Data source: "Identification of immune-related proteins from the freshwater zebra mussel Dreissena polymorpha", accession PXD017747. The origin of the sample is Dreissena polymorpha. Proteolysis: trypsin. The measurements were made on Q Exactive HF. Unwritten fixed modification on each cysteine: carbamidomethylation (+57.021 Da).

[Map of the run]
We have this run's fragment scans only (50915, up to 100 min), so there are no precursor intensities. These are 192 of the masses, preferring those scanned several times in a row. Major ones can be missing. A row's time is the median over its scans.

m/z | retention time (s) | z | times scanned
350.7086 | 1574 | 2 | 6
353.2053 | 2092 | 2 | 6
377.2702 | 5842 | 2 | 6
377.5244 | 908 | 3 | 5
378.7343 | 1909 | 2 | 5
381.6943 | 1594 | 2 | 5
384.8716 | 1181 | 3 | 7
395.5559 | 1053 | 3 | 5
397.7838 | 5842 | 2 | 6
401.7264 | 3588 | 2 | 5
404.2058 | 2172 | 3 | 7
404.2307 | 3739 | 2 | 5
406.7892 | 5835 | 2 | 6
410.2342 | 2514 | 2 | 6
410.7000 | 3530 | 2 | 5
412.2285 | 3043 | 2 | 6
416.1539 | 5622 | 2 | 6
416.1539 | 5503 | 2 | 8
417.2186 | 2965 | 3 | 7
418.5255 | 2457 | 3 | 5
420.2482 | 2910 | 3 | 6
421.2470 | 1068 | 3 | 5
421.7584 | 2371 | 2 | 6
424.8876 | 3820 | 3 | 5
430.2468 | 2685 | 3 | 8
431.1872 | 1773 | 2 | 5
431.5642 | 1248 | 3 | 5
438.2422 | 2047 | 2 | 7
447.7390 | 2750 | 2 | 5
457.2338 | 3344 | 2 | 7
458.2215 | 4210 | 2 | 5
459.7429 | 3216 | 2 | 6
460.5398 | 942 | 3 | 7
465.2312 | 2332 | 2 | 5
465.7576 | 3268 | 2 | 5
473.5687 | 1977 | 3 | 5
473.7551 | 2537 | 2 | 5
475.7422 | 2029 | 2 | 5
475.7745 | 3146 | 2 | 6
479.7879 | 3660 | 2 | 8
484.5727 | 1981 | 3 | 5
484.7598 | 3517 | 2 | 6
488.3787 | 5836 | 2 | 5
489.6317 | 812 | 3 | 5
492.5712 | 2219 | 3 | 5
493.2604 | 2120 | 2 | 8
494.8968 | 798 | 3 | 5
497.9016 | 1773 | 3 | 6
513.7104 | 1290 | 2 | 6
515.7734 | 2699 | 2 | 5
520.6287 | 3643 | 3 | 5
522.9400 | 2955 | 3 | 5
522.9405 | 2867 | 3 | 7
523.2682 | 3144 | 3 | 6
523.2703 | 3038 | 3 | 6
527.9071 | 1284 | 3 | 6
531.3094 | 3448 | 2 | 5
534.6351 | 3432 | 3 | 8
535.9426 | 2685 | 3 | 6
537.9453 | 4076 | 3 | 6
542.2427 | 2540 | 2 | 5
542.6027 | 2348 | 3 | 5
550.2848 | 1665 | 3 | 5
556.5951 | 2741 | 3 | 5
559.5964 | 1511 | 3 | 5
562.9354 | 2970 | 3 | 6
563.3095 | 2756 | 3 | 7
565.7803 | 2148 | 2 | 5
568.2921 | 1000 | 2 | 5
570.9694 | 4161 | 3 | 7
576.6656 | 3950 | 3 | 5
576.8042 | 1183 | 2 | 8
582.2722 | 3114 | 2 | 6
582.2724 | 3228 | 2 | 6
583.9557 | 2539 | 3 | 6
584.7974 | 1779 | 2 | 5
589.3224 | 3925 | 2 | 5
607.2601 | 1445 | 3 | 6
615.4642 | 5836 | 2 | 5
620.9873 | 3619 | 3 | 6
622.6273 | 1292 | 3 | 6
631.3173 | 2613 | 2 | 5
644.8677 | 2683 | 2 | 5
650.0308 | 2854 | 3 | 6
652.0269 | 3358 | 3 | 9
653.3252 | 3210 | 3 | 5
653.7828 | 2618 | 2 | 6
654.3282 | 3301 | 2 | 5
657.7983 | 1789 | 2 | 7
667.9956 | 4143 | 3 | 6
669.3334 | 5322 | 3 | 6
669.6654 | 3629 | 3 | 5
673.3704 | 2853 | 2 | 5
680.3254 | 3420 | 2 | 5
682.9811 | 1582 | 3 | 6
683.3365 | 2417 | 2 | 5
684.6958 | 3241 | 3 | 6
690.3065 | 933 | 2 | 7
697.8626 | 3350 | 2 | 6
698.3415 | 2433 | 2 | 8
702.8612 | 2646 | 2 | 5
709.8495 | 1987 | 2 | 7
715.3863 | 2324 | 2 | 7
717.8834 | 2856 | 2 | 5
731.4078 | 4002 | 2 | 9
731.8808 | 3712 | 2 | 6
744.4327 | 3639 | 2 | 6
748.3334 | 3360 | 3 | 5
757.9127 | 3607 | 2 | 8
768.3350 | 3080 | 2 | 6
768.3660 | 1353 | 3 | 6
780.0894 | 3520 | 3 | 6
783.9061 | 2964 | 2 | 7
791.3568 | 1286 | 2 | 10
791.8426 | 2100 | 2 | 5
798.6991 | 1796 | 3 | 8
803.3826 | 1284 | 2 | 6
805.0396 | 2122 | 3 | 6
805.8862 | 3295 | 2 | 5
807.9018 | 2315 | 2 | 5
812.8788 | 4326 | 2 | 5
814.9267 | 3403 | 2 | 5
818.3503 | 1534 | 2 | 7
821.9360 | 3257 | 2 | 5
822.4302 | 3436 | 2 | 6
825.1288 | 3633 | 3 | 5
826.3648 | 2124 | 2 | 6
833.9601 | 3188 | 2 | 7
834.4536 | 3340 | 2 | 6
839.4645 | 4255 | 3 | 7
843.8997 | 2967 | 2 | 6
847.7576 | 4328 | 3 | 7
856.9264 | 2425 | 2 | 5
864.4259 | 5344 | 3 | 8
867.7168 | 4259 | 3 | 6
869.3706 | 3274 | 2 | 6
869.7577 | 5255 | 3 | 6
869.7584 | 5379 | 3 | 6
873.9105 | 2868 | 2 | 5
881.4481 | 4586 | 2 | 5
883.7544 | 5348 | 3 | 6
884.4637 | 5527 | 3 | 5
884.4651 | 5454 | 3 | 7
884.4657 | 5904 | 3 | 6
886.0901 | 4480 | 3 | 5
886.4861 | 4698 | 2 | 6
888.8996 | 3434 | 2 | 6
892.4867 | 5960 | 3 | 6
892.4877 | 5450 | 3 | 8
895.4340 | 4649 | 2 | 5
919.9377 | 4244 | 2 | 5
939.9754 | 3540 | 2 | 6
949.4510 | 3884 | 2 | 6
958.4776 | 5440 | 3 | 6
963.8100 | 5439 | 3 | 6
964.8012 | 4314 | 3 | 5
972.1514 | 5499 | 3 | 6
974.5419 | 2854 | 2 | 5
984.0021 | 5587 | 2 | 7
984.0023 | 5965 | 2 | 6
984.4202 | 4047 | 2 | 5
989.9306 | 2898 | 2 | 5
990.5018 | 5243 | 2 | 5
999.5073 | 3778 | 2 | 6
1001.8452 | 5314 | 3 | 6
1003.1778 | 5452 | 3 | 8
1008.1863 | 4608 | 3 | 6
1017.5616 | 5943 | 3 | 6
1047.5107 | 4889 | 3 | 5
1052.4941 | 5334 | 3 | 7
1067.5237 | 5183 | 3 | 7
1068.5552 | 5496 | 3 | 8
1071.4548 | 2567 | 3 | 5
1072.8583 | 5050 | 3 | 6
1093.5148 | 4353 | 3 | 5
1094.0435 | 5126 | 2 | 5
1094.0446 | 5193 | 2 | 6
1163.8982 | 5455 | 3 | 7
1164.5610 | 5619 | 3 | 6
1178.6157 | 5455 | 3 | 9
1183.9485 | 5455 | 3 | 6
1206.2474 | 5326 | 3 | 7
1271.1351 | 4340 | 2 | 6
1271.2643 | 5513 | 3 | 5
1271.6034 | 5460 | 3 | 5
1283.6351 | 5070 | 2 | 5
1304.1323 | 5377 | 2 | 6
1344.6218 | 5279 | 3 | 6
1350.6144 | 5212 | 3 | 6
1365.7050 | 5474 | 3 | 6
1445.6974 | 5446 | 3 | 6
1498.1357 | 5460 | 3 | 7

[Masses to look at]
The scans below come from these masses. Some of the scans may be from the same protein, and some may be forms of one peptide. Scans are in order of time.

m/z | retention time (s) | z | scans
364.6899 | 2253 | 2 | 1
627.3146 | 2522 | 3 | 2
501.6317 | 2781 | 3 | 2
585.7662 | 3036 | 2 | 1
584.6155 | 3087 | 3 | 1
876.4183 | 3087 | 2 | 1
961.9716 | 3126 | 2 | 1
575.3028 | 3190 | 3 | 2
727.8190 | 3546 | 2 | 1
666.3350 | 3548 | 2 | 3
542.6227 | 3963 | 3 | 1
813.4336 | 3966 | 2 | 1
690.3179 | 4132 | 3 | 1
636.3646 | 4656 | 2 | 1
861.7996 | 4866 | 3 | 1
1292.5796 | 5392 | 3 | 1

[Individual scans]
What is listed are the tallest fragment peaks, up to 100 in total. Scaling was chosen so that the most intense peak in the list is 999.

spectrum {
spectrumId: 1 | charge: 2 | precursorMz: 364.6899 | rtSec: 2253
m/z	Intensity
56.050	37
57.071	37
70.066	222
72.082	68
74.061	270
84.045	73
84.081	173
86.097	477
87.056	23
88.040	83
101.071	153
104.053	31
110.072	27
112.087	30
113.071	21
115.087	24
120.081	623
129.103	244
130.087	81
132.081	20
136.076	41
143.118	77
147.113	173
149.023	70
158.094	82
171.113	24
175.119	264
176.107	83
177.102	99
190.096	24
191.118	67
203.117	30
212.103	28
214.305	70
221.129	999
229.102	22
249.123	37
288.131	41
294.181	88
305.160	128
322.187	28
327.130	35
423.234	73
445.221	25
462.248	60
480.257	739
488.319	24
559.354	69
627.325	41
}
Peak assignments: none made
Putative peptide: no peptide assigned

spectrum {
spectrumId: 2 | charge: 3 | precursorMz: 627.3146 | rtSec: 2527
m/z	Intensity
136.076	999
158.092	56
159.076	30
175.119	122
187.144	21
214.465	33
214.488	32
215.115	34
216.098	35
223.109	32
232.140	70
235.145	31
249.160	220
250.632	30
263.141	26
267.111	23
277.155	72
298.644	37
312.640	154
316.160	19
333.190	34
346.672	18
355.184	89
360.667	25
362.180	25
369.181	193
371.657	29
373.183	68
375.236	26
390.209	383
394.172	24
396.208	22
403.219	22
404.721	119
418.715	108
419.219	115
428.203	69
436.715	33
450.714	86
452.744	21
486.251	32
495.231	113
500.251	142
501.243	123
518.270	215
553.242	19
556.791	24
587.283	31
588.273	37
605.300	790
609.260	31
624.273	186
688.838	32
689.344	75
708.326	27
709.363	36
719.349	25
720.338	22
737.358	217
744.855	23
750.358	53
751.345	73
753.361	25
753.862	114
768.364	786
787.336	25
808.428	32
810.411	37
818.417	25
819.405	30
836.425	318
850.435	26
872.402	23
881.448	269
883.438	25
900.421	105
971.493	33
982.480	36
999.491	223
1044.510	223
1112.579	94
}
Peak assignments:
mz,ion
175.119,y1
232.140,y2
333.190,y3
390.209,y4
518.270,y5
605.300,y6
768.364,y7
881.448,y8
1044.510,y9
819.405,y14²⁺
495.231,b4
624.273,b5
312.640,b5²⁺
737.358,b6
369.181,b6²⁺
836.425,b7
418.715,b7²⁺
999.491,b8
500.251,b8²⁺
1112.579,b9
556.791,b9²⁺
158.092,y1-NH3
215.115,y2-NH3
316.160,y3-NH3
373.183,y4-NH3
501.243,y5-NH3
250.632,y5-H2O²⁺
587.283,y6-H2O
588.273,y6-NH3
750.358,y7-H2O
751.345,y7-NH3
719.349,b6-H2O
720.338,b6-NH3
360.667,b6-NH3²⁺
818.417,b7-H2O
709.363,a6
808.428,a7
971.493,a8
159.076,int(GT)
216.098,int(SQ)
235.145,int(VY-CO)
249.160,int(YL-CO)
263.141,int(VY)
267.111,int(HE)
277.155,int(YL)
136.076,imm. Y
419.219,b7²⁺ isotope
Putative peptide: KNDHELVYLYSQGTGR 99%
Protein: C1q domain-containing protein (DPMN_104995, A0A9D4K0J0)

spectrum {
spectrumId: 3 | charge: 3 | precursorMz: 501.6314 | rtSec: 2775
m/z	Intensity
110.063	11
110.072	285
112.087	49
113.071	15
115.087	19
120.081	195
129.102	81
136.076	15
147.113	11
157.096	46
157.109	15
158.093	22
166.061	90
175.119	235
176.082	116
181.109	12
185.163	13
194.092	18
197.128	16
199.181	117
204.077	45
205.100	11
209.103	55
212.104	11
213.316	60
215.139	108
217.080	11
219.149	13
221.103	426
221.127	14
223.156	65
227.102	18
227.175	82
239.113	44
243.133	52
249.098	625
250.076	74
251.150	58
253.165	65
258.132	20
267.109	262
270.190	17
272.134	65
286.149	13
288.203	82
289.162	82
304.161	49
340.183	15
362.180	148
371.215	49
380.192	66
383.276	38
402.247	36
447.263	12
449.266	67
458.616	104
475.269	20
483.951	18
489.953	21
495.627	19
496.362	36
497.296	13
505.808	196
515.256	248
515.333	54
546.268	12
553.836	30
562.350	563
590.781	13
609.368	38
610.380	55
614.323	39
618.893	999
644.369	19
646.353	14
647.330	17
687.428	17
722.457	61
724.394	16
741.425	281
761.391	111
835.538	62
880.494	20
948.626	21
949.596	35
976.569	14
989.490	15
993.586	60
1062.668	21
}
Peak assignments:
mz,ion
175.119,y1
289.162,y2
402.247,y3
515.333,y4
644.369,y5
741.425,y6
371.215,y6²⁺
449.266,y7²⁺
505.808,y8²⁺
562.350,y9²⁺
618.893,y10²⁺
687.428,y11²⁺
458.616,y11³⁺
267.109,b2
380.192,b3
157.109,y1-H2O
158.093,y1-NH3
272.134,y2-NH3
724.394,y6-NH3
880.494,y7-NH3
993.586,y8-NH3
497.296,y8-NH3²⁺
553.836,y9-NH3²⁺
610.380,y10-NH3²⁺
249.098,b2-H2O
362.180,b3-H2O
475.269,b4-H2O
239.113,a2
495.627,parent-H2O³⁺
199.181,int(LI-CO)
215.139,int(EL-CO)
223.156,int(HL-CO)
227.102,int(PE)
227.175,int(LI)
243.133,int(EL)
251.150,int(HL)
270.190,int(LR)
383.276,int(ILR)
496.362,int(LILR)
110.072,imm. H
112.087,imm. R-NH3
Putative peptide: EHLILRPELINR 99%
Protein: Carboxylic ester hydrolase (DPMN_140270, A0A9D4G7A5)

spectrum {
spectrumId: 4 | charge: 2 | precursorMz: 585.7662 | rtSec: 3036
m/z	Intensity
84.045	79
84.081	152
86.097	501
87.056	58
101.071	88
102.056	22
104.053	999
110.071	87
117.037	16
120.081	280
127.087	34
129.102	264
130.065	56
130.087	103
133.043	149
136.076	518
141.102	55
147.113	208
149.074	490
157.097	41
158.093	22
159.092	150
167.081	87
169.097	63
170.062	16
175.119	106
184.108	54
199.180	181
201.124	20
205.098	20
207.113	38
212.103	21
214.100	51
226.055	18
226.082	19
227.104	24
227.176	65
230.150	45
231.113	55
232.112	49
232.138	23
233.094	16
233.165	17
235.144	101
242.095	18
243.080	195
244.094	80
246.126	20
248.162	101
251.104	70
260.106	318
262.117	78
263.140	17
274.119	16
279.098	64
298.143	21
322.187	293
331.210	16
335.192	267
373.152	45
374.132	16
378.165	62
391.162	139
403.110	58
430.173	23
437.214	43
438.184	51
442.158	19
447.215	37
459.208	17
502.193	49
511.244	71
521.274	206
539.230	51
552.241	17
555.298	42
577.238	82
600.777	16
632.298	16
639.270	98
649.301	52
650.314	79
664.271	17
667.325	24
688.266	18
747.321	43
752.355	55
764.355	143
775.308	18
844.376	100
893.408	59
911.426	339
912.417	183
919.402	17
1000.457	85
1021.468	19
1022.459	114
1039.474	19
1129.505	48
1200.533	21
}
Peak assignments:
mz,ion
147.113,y1
248.162,y2
335.192,y3
521.274,y4
650.314,y5
764.355,y6
911.426,y7
260.106,b2
129.102,y1-H2O
130.087,y1-NH3
230.150,y2-H2O
632.298,y5-H2O
893.408,y7-H2O
447.215,y7-H2O²⁺
1021.468,y8-H2O
1022.459,y8-NH3
511.244,y8-H2O²⁺
242.095,b2-H2O
243.080,b2-NH3
232.112,a2
226.082,int(NE-H2O)
244.094,int(NE)
262.117,int(FN)
274.119,int(WS)
373.152,int(FNE-H2O)
391.162,int(FNE)
430.173,int(NEW)
577.238,int(FNEW)
84.045,imm. E-H2O
84.081,imm. K-NH3
87.056,imm. N
101.071,imm. Q
102.056,imm. E
104.053,imm. M
120.081,imm. F
159.092,imm. W
Putative peptide: MQFNEWSTK 99%
Protein: Carboxylic ester hydrolase (DPMN_140270, A0A9D4G7A5)

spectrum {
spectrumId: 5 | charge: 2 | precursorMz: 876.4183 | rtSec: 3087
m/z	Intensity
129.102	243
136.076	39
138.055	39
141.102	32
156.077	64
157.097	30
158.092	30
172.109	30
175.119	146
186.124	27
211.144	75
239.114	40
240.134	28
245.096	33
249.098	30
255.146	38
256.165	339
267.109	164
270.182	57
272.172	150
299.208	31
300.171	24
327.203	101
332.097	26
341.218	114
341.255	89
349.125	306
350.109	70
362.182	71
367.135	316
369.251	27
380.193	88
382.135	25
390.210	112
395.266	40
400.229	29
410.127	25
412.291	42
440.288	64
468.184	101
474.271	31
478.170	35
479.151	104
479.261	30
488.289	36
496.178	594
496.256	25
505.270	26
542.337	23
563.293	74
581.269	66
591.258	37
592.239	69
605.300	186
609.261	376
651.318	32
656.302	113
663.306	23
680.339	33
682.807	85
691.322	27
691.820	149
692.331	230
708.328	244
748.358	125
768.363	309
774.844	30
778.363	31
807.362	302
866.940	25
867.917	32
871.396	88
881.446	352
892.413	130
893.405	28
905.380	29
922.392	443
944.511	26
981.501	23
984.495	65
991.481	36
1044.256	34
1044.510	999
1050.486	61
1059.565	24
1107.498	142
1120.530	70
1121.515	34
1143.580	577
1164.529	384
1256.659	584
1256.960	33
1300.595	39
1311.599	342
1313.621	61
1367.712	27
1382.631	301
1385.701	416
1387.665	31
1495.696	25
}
Relative to scan 2, this peptide measures about 128.10 Da lighter. Recurring here: scan 2's y1, y4, y6, y7, y8 and y9. Shifted by that mass: that scan's b4 to 367.135 (b3 here), b5 to 496.178 (b4 here), b6 to 609.261 (b5 here), b7 to 708.328 (b6 here), b8 to 871.396 (b7 here).
Peak assignments:
mz,ion
175.119,y1
390.210,y4
605.300,y6
768.363,y7
881.446,y8
1044.510,y9
1143.580,y10
1256.659,y11
1385.701,y12
367.135,b3
496.178,b4
609.261,b5
708.328,b6
871.396,b7
158.092,y1-NH3
563.293,y10-H2O²⁺
349.125,b3-H2O
350.109,b3-NH3
478.170,b4-H2O
479.151,b4-NH3
591.258,b5-H2O
592.239,b5-NH3
468.184,a4
581.269,a5
680.339,a6
239.114,int(HE-CO)
249.098,int(HE-H2O)
267.109,int(HE)
362.182,int(HEL-H2O)
380.193,int(HEL)
382.135,int(DHE)
479.261,int(HELV)
136.076,imm. Y
Putative peptide: NDHELVYLYSQGTGR 99%
Protein: C1q domain-containing protein (DPMN_104995, A0A9D4K0J0)

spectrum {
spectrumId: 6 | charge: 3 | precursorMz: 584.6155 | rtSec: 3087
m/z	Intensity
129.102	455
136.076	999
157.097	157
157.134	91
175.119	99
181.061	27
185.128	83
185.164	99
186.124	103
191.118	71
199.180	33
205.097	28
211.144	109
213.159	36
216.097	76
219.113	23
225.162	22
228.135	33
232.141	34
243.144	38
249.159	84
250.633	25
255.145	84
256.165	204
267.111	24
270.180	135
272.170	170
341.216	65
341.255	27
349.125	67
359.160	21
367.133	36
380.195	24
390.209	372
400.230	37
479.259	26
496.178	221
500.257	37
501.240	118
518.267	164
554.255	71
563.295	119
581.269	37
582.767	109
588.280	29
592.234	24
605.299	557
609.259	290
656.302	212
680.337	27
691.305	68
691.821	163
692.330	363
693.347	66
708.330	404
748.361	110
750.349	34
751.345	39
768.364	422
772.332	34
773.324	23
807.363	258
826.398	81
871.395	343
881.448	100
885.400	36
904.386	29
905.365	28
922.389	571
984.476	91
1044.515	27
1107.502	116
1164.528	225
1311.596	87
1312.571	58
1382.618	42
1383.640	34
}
The same neutral mass as scan 5, at another charge and at about the same time. The peaks in common include scan 5's b6, b7, y1, y4, y6, y7, y8 and y9.
Peak assignments:
mz,ion
175.119,y1
232.141,y2
390.209,y4
518.267,y5
605.299,y6
768.364,y7
881.448,y8
1044.515,y9
367.133,b3
496.178,b4
609.259,b5
708.330,b6
871.395,b7
984.476,b8
500.257,y5-H2O
501.240,y5-NH3
250.633,y5-H2O²⁺
750.349,y7-H2O
349.125,b3-H2O
592.234,b5-NH3
691.305,b6-NH3
581.269,a5
680.337,a6
185.164,int(LV-CO)
213.159,int(LV)
216.097,int(SQ)
267.111,int(HE)
380.195,int(HEL)
479.259,int(HELV)
136.076,imm. Y
Putative peptide: NDHELVYLYSQGTGR 99%
Protein: C1q domain-containing protein (DPMN_104995, A0A9D4K0J0)

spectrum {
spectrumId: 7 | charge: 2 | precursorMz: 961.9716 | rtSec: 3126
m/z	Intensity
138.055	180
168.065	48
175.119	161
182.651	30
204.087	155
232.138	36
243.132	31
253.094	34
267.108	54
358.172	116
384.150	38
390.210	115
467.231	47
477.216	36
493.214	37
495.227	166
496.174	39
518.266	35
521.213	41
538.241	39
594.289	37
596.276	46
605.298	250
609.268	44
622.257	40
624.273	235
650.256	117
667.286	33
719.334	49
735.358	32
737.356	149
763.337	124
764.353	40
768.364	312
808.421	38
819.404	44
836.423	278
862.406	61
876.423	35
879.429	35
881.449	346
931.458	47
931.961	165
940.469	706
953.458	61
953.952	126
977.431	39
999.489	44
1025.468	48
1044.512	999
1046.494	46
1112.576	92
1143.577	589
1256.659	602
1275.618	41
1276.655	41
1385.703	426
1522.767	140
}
Compared with scan 2, this peptide measures about 43.01 Da heavier. The peaks in common include that scan's y2, y4, y5, y6, y7, y8, y9 and y14²⁺. Moved by the same mass: that scan's b4 to 538.241, b5 to 667.286, b7 to 879.429.
Peak assignments:
mz,ion
175.119,y1
232.138,y2
390.210,y4
518.266,y5
605.298,y6
768.364,y7
881.449,y8
1044.512,y9
1143.577,y10
1256.659,y11
1385.703,y12
1522.767,y13
819.404,y14²⁺
876.423,y15²⁺
538.241,b4
667.286,b5
879.429,b7
384.150,b3-NH3
521.213,b4-NH3
650.256,b5-NH3
763.337,b6-NH3
862.406,b7-NH3
1025.468,b8-NH3
953.458,parent-NH3²⁺
243.132,int(EL)
253.094,int(DH)
267.108,int(HE)
953.952,parent-NH3²⁺ isotope
Putative peptide: (+43.01)-KNDHELVYLYSQGTGR 55%; else K(+43.01)NDHELVYLYSQGTGR 35%
Protein: C1q domain-containing protein (DPMN_104995, A0A9D4K0J0)

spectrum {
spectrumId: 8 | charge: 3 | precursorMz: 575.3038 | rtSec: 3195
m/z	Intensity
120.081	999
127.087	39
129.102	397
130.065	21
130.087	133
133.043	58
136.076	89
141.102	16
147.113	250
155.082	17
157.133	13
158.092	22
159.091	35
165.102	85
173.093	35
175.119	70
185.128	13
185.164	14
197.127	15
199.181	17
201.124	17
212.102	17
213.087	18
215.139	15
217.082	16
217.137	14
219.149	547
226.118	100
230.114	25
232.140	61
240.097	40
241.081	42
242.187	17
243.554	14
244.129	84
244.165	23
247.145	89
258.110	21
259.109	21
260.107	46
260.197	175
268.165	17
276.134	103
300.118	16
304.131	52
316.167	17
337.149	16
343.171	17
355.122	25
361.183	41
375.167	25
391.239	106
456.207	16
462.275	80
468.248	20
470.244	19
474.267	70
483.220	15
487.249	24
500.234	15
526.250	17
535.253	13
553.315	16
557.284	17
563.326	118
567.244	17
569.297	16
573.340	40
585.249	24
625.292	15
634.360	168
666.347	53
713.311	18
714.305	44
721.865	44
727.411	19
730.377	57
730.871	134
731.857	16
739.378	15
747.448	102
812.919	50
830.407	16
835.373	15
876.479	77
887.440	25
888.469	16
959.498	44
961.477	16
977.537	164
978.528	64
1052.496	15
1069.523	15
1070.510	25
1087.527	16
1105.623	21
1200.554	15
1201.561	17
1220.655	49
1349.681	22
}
Peak assignments:
mz,ion
147.113,y1
260.197,y2
391.239,y3
462.275,y4
563.326,y5
634.360,y6
747.448,y7
876.479,y8
977.537,y9
1105.623,y10
553.315,y10²⁺
1220.655,y11
1349.681,y12
739.378,y13²⁺
812.919,y14²⁺
247.145,b2
129.102,y1-H2O
130.087,y1-NH3
242.187,y2-H2O
666.347,y12-H2O²⁺
730.377,y13-H2O²⁺
730.871,y13-NH3²⁺
830.407,b7-H2O
219.149,a2
569.297,parent-H2O³⁺
155.082,int(AT-H2O)
157.133,int(LA-CO)
173.093,int(AT)
185.128,int(LA)
230.114,int(QE-CO)
240.097,int(QE-H2O)
244.129,int(DK)
258.110,int(QE)
276.134,int(FQ)
304.131,int(TAM)
316.167,int(AMI)
375.167,int(ATAM)
120.081,imm. F
Putative peptide: VFQEDKTELATAMIK 99%
Protein: C1q domain-containing protein (DPMN_190397, A0A9D4DU40)

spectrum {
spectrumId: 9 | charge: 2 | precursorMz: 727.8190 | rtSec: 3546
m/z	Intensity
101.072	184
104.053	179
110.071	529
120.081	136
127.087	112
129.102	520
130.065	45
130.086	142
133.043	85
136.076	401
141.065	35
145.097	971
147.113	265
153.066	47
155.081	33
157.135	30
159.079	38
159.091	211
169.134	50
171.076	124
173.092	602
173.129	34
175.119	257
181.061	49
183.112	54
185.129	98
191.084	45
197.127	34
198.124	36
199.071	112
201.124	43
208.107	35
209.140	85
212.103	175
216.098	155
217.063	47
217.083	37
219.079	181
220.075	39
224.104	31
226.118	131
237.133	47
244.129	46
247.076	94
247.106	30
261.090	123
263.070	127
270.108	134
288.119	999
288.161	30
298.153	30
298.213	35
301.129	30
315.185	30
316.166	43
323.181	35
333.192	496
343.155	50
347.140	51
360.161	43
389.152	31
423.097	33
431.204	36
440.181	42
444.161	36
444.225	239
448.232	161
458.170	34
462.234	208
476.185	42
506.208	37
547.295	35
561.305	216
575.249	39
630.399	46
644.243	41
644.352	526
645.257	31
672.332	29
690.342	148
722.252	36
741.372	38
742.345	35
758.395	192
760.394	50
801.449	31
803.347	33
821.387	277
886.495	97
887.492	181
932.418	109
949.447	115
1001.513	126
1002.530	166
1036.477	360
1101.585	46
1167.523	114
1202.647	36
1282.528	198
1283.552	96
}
Peak assignments:
mz,ion
147.113,y1
333.192,y2
462.234,y3
561.305,y4
690.342,y5
821.387,y6
949.447,y7
1036.477,y8
1167.523,y9
1282.528,y10
173.092,b2
288.119,b3
129.102,y1-H2O
130.086,y1-NH3
316.166,y2-NH3
444.225,y3-H2O
672.332,y5-H2O
932.418,y7-NH3
575.249,y9-H2O²⁺
155.081,b2-H2O
270.108,b3-H2O
145.097,a2
191.084,int(MS-CO)
216.098,int(SQ)
219.079,int(MS)
247.076,int(DM)
261.090,int(ME)
347.140,int(MSQ)
360.161,int(MEV)
101.072,imm. Q
104.053,imm. M
159.091,imm. W
Putative peptide: TADMSQMEVEWK 99%
Protein: Carboxylic ester hydrolase (DPMN_140270, A0A9D4G7A5)

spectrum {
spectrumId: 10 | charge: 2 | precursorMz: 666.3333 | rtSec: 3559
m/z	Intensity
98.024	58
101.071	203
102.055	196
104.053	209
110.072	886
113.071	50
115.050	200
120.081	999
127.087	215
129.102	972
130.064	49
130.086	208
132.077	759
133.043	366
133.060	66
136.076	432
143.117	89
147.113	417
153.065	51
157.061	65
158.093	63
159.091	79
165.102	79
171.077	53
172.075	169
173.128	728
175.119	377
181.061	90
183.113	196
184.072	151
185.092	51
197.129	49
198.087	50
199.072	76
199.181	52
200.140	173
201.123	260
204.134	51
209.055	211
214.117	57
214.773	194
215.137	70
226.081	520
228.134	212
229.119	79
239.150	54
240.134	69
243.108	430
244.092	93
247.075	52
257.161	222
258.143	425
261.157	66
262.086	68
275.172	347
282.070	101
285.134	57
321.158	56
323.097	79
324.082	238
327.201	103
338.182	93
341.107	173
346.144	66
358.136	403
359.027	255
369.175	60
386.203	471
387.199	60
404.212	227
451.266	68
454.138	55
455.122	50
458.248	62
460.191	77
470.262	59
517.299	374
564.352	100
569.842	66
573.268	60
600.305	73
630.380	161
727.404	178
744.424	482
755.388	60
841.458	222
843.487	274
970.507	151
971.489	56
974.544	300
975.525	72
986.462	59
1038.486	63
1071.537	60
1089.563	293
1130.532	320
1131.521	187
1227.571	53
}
Peak assignments:
mz,ion
147.113,y1
275.172,y2
404.212,y3
517.299,y4
630.380,y5
744.424,y6
843.487,y7
974.544,y8
1089.563,y9
243.108,b2
358.136,b3
129.102,y1-H2O
130.086,y1-NH3
257.161,y2-H2O
258.143,y2-NH3
386.203,y3-H2O
727.404,y6-NH3
1071.537,y9-H2O
600.305,y10-H2O²⁺
226.081,b2-NH3
341.107,b3-NH3
327.201,int(VNL)
346.144,int(DMV)
470.262,int(NLLE)
101.071,imm. Q
102.055,imm. E
104.053,imm. M
Putative peptide: NQDMVNLLEQK 99%
Protein: C1q domain-containing protein (DPMN_104995, A0A9D4K0J0)

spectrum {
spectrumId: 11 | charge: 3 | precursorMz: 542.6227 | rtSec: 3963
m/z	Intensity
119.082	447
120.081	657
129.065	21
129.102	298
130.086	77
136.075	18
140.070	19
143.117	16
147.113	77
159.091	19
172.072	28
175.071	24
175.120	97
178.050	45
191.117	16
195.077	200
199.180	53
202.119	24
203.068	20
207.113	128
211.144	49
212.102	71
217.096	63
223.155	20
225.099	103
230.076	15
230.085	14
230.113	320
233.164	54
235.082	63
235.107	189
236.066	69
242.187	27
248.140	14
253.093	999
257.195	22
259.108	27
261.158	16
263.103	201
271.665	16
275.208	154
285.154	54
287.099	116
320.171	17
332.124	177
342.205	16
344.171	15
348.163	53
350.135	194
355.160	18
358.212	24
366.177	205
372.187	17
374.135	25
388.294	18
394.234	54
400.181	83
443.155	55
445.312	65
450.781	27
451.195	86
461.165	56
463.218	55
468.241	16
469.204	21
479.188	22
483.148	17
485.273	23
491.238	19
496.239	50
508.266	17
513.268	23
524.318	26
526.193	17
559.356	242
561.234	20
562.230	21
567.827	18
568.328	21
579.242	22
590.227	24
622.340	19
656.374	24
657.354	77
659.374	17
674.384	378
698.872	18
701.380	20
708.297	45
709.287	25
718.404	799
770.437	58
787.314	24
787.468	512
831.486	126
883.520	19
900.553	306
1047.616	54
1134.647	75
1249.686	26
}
Peak assignments:
mz,ion
147.113,y1
275.208,y2
388.294,y3
445.312,y4
559.356,y5
674.384,y6
787.468,y7
394.234,y7²⁺
900.553,y8
450.781,y8²⁺
1047.616,y9
524.318,y9²⁺
1134.647,y10
567.827,y10²⁺
1249.686,y11
698.872,y12²⁺
230.113,b2
579.242,b5
129.102,y1-H2O
130.086,y1-NH3
257.195,y2-H2O
271.665,y5-NH3²⁺
656.374,y6-H2O
657.354,y6-NH3
770.437,y7-NH3
883.520,y8-NH3
212.102,b2-H2O
561.234,b5-H2O
708.297,b6-H2O
709.287,b6-NH3
202.119,a2
285.154,int(NGL)
287.099,int(DNG)
332.124,int(FDS-H2O)
342.205,int(LLD)
350.135,int(FDS)
400.181,int(LDNG)
463.218,int(DSFL)
120.081,imm. F
568.328,y10²⁺ isotope
Putative peptide: TQFDSFLLDNGLKK 99%
Protein: Carboxylic ester hydrolase (DPMN_140270, A0A9D4G7A5)
Probably co-isolated: DHIPLFWR, charge 2, m/z 542.29; its peaks: y1 175.120, b2 253.093, b3 366.177, y3 508.266, y5 718.404, y6 831.486

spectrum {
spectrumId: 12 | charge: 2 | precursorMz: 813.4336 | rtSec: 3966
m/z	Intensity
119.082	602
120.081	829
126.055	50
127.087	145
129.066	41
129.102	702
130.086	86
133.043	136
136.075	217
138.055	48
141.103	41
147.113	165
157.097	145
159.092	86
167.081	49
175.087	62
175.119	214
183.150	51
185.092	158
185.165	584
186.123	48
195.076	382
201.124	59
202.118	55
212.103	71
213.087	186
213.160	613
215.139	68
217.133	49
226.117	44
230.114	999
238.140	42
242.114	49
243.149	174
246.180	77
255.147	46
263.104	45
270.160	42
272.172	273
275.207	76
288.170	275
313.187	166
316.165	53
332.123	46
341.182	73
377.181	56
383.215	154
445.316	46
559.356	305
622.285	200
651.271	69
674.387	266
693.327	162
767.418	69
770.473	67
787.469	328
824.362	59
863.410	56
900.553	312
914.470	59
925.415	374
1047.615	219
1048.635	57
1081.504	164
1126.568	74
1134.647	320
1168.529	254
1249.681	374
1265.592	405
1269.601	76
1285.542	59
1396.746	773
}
The same neutral mass as scan 11, in a different charge state and at about the same time. Shared peaks include scan 11's y4, y5, y6, y7, y8, y9, y10 and y11.
Peak assignments:
mz,ion
147.113,y1
275.207,y2
445.316,y4
559.356,y5
674.387,y6
787.469,y7
900.553,y8
1047.615,y9
1134.647,y10
1249.681,y11
1396.746,y12
230.114,b2
377.181,b3
129.102,y1-H2O
130.086,y1-NH3
212.103,b2-H2O
213.087,b2-NH3
202.118,a2
120.081,imm. F
Putative peptide: TQFDSFLLDNGLKK 99%
Protein: Carboxylic ester hydrolase (DPMN_140270, A0A9D4G7A5)

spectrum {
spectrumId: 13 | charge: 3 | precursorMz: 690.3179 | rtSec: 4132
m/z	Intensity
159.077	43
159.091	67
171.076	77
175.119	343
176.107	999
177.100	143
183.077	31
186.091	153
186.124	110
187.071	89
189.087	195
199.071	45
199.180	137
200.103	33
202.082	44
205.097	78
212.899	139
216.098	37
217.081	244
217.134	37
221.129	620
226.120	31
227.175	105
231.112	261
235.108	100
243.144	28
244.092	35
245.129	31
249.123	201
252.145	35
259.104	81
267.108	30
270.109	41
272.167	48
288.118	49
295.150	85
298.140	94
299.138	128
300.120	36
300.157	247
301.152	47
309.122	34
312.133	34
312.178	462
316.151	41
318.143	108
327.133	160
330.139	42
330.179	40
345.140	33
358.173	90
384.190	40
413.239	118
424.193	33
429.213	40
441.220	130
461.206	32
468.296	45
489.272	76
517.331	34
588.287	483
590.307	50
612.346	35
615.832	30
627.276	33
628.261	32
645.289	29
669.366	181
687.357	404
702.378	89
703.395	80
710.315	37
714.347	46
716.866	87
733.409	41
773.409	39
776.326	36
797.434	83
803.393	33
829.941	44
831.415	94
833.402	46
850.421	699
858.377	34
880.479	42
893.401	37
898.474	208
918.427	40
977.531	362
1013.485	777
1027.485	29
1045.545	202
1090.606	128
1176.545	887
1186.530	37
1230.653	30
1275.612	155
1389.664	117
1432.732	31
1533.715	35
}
Peak assignments:
mz,ion
175.119,y1
312.178,y2
441.220,y3
588.287,y4
687.357,y5
850.421,y6
1013.485,y7
1176.545,y8
1275.612,y9
1389.664,y10
1533.715,y12
249.123,b2
893.401,b9
295.150,y2-NH3
424.193,y3-NH3
833.402,y6-NH3
231.112,b2-H2O
318.143,b3-H2O
776.326,b8-H2O
221.129,a2
171.076,int(TS-H2O)
189.087,int(TS)
199.071,int(SE-H2O)
202.082,int(SN)
216.098,int(AGS)
217.081,int(SE)
259.104,int(GSN)
267.108,int(EH)
270.109,int(SEA-H2O)
288.118,int(SEA)
299.138,int(YY-CO)
301.152,int(SNV)
327.133,int(YY)
330.139,int(AGSN)
345.140,int(SEAG)
358.173,int(GSNV)
Putative peptide: FTSEAGSNVYYYVFEHR 99%
Protein: Carboxylic ester hydrolase (DPMN_140270, A0A9D4G7A5)

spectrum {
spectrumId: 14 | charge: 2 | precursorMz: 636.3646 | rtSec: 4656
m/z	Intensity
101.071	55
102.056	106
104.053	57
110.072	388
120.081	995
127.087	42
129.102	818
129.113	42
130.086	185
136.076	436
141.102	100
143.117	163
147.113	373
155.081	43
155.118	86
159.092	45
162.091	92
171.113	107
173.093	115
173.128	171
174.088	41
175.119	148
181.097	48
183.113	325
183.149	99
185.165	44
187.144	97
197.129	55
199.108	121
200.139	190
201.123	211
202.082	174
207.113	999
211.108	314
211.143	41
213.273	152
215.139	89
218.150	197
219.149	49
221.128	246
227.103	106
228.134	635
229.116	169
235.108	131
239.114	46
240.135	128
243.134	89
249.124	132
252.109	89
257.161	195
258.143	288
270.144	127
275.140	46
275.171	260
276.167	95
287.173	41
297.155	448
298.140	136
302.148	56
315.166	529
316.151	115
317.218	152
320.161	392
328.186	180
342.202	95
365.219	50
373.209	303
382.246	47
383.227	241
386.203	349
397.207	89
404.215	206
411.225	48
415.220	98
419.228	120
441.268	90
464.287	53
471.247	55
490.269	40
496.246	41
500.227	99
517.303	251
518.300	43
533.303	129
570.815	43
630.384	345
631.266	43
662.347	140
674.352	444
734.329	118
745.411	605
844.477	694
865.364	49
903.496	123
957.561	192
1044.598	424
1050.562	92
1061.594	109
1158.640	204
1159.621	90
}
Peak assignments:
mz,ion
147.113,y1
275.171,y2
404.215,y3
517.303,y4
630.384,y5
745.411,y6
373.209,y6²⁺
844.477,y7
957.561,y8
1044.598,y9
1158.640,y10
228.134,b2
315.166,b3
129.102,y1-H2O
130.086,y1-NH3
257.161,y2-H2O
258.143,y2-NH3
386.203,y3-H2O
570.815,y10-H2O²⁺
211.108,b2-NH3
297.155,b3-H2O
298.140,b3-NH3
411.225,b4-NH3
200.139,a2
287.173,a3
328.186,int(LVN(+0.98))
342.202,int(N(+0.98)LL)
415.220,int(SLVN(+0.98))
471.247,int(N(+0.98)LLE)
101.071,imm. Q
102.056,imm. E
Putative peptide: INSLVN(+0.98)LLEQK 99%
Protein: C1q domain-containing protein (DPMN_104995, A0A9D4K0J0)

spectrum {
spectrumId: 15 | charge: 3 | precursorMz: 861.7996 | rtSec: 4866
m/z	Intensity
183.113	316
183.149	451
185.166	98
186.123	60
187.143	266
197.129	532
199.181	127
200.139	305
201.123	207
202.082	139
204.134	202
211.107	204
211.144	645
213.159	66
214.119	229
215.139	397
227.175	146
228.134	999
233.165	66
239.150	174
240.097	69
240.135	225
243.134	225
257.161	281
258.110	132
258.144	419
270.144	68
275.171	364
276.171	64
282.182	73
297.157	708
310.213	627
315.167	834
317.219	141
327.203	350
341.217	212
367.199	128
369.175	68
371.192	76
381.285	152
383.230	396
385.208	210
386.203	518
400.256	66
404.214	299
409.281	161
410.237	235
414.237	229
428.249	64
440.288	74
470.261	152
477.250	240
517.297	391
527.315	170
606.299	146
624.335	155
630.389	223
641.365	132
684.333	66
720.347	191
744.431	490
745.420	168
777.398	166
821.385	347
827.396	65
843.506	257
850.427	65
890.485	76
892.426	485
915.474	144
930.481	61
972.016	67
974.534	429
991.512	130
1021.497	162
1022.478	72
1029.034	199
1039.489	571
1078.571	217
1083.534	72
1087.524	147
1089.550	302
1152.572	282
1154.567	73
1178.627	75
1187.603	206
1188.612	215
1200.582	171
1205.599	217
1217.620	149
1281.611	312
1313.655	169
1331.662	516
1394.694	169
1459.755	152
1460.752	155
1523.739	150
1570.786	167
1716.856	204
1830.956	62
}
Compared with scan 10, this peptide measures about 1251.72 Da heavier. Recurring here: that scan's y2, y3, y4, y6, y8 and y9.
Peak assignments:
mz,ion
275.171,y2
404.214,y3
517.297,y4
744.431,y6
974.534,y8
1089.550,y9
1217.620,y10
1331.662,y11
1459.755,y12
1716.856,y14
915.474,y15²⁺
972.016,y16²⁺
1029.034,y17²⁺
1078.571,y18²⁺
1178.627,y20²⁺
228.134,b2
315.167,b3
428.249,b4
527.315,b5
641.365,b6
257.161,y2-H2O
258.144,y2-NH3
386.203,y3-H2O
1200.582,y10-NH3
1313.655,y11-H2O
1570.786,y13-NH3
850.427,y14-NH3²⁺
211.107,b2-NH3
297.157,b3-H2O
410.237,b4-H2O
624.335,b6-NH3
200.139,a2
400.256,a4
183.113,int(SL-H2O)
185.166,int(LV-CO)
186.123,int(VN-CO)
199.181,int(LL-CO)
201.123,int(SL)
202.082,int(NS)
213.159,int(LV)
214.119,int(VN)
215.139,int(LE-CO)
227.175,int(LL)
240.097,int(EQ-H2O)
243.134,int(LE)
258.110,int(EQ)
327.203,int(LVN)
341.217,int(NLL)
371.192,int(LEQ)
414.237,int(NSLV)
440.288,int(LVNL)
470.261,int(NLLE)
1460.752,y12 isotope
Putative peptide: INSLVNLLEQKNQDMVNLLEQK 99%
Protein: C1q domain-containing protein (DPMN_104995, A0A9D4K0J0)

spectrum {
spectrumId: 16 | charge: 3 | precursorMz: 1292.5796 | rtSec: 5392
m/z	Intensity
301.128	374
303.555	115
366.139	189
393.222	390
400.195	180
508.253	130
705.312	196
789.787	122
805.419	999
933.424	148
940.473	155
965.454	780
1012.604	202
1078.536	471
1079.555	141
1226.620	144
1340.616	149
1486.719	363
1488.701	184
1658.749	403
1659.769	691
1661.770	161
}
Peak assignments:
mz,ion
393.222,y3
508.253,y4
805.419,y7
965.454,y8
1078.536,y9
1486.719,y12
1658.749,y14
301.128,b2
400.195,b3
Putative peptide: NWVNPNDQAM(+15.99)N(+0.98)AWQLDMAVGDFNFICPTVDFAR via the M+2 peak 15%; else NWVNPN(+0.98)DQAM(+15.99)NAWQLDMAVGDFNFICPTVDFAR via the M+2 peak 15%; else NWVN(+0.98)PNDQAM(+15.99)NAWQLDMAVGDFNFICPTVDFAR via the M+2 peak 15%; else NWVNPNDQAM(+15.99)NAWQLDMAVGDFNFICPTVDFAR via the M+3 peak 10%; else other 45%
Protein: Carboxylic ester hydrolase (DPMN_140270, A0A9D4G7A5), if the peptide is right

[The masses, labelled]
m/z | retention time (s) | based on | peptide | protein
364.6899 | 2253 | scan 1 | unlabelled | -
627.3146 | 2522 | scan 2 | KNDHELVYLYSQGTGR | C1q domain-containing protein (A0A9D4K0J0)
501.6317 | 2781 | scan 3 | EHLILRPELINR | Carboxylic ester hydrolase (A0A9D4G7A5)
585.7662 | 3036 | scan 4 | MQFNEWSTK | Carboxylic ester hydrolase (A0A9D4G7A5)
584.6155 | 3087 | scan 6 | NDHELVYLYSQGTGR | C1q domain-containing protein (A0A9D4K0J0)
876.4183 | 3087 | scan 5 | NDHELVYLYSQGTGR | C1q domain-containing protein (A0A9D4K0J0)
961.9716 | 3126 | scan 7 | (+43.01)-KNDHELVYLYSQGTGR (site uncertain) | C1q domain-containing protein (A0A9D4K0J0)
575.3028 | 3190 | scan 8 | VFQEDKTELATAMIK | C1q domain-containing protein (A0A9D4DU40)
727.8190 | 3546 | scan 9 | TADMSQMEVEWK | Carboxylic ester hydrolase (A0A9D4G7A5)
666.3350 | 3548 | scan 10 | NQDMVNLLEQK | C1q domain-containing protein (A0A9D4K0J0)
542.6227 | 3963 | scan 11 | TQFDSFLLDNGLKK | Carboxylic ester hydrolase (A0A9D4G7A5)
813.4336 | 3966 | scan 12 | TQFDSFLLDNGLKK | Carboxylic ester hydrolase (A0A9D4G7A5)
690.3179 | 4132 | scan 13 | FTSEAGSNVYYYVFEHR | Carboxylic ester hydrolase (A0A9D4G7A5)
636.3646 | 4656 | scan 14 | INSLVN(+0.98)LLEQK | C1q domain-containing protein (A0A9D4K0J0)
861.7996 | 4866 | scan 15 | INSLVNLLEQKNQDMVNLLEQK | C1q domain-containing protein (A0A9D4K0J0)
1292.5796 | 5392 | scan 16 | NWVNPNDQAM(+15.99)N(+0.98)AWQLDMAVGDFNFICPTVDFAR via the M+2 peak (only a guess) | Carboxylic ester hydrolase (A0A9D4G7A5), if the peptide is right

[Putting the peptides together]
- Scans 2, 5, 6, 7, 10, 14 and 15: 5 peptides of C1q domain-containing protein (DPMN_104995, A0A9D4K0J0). These scans cover residues 12-33 and 167-182 of its 202 residues.
- Scans 3, 4, 9, 11, 12 and 13: 5 peptides of Carboxylic ester hydrolase (DPMN_140270, A0A9D4G7A5). These scans cover residues 451-467, 544-555, 585-605 and 612-625 of its 632 residues. Scan 16 may belong here too.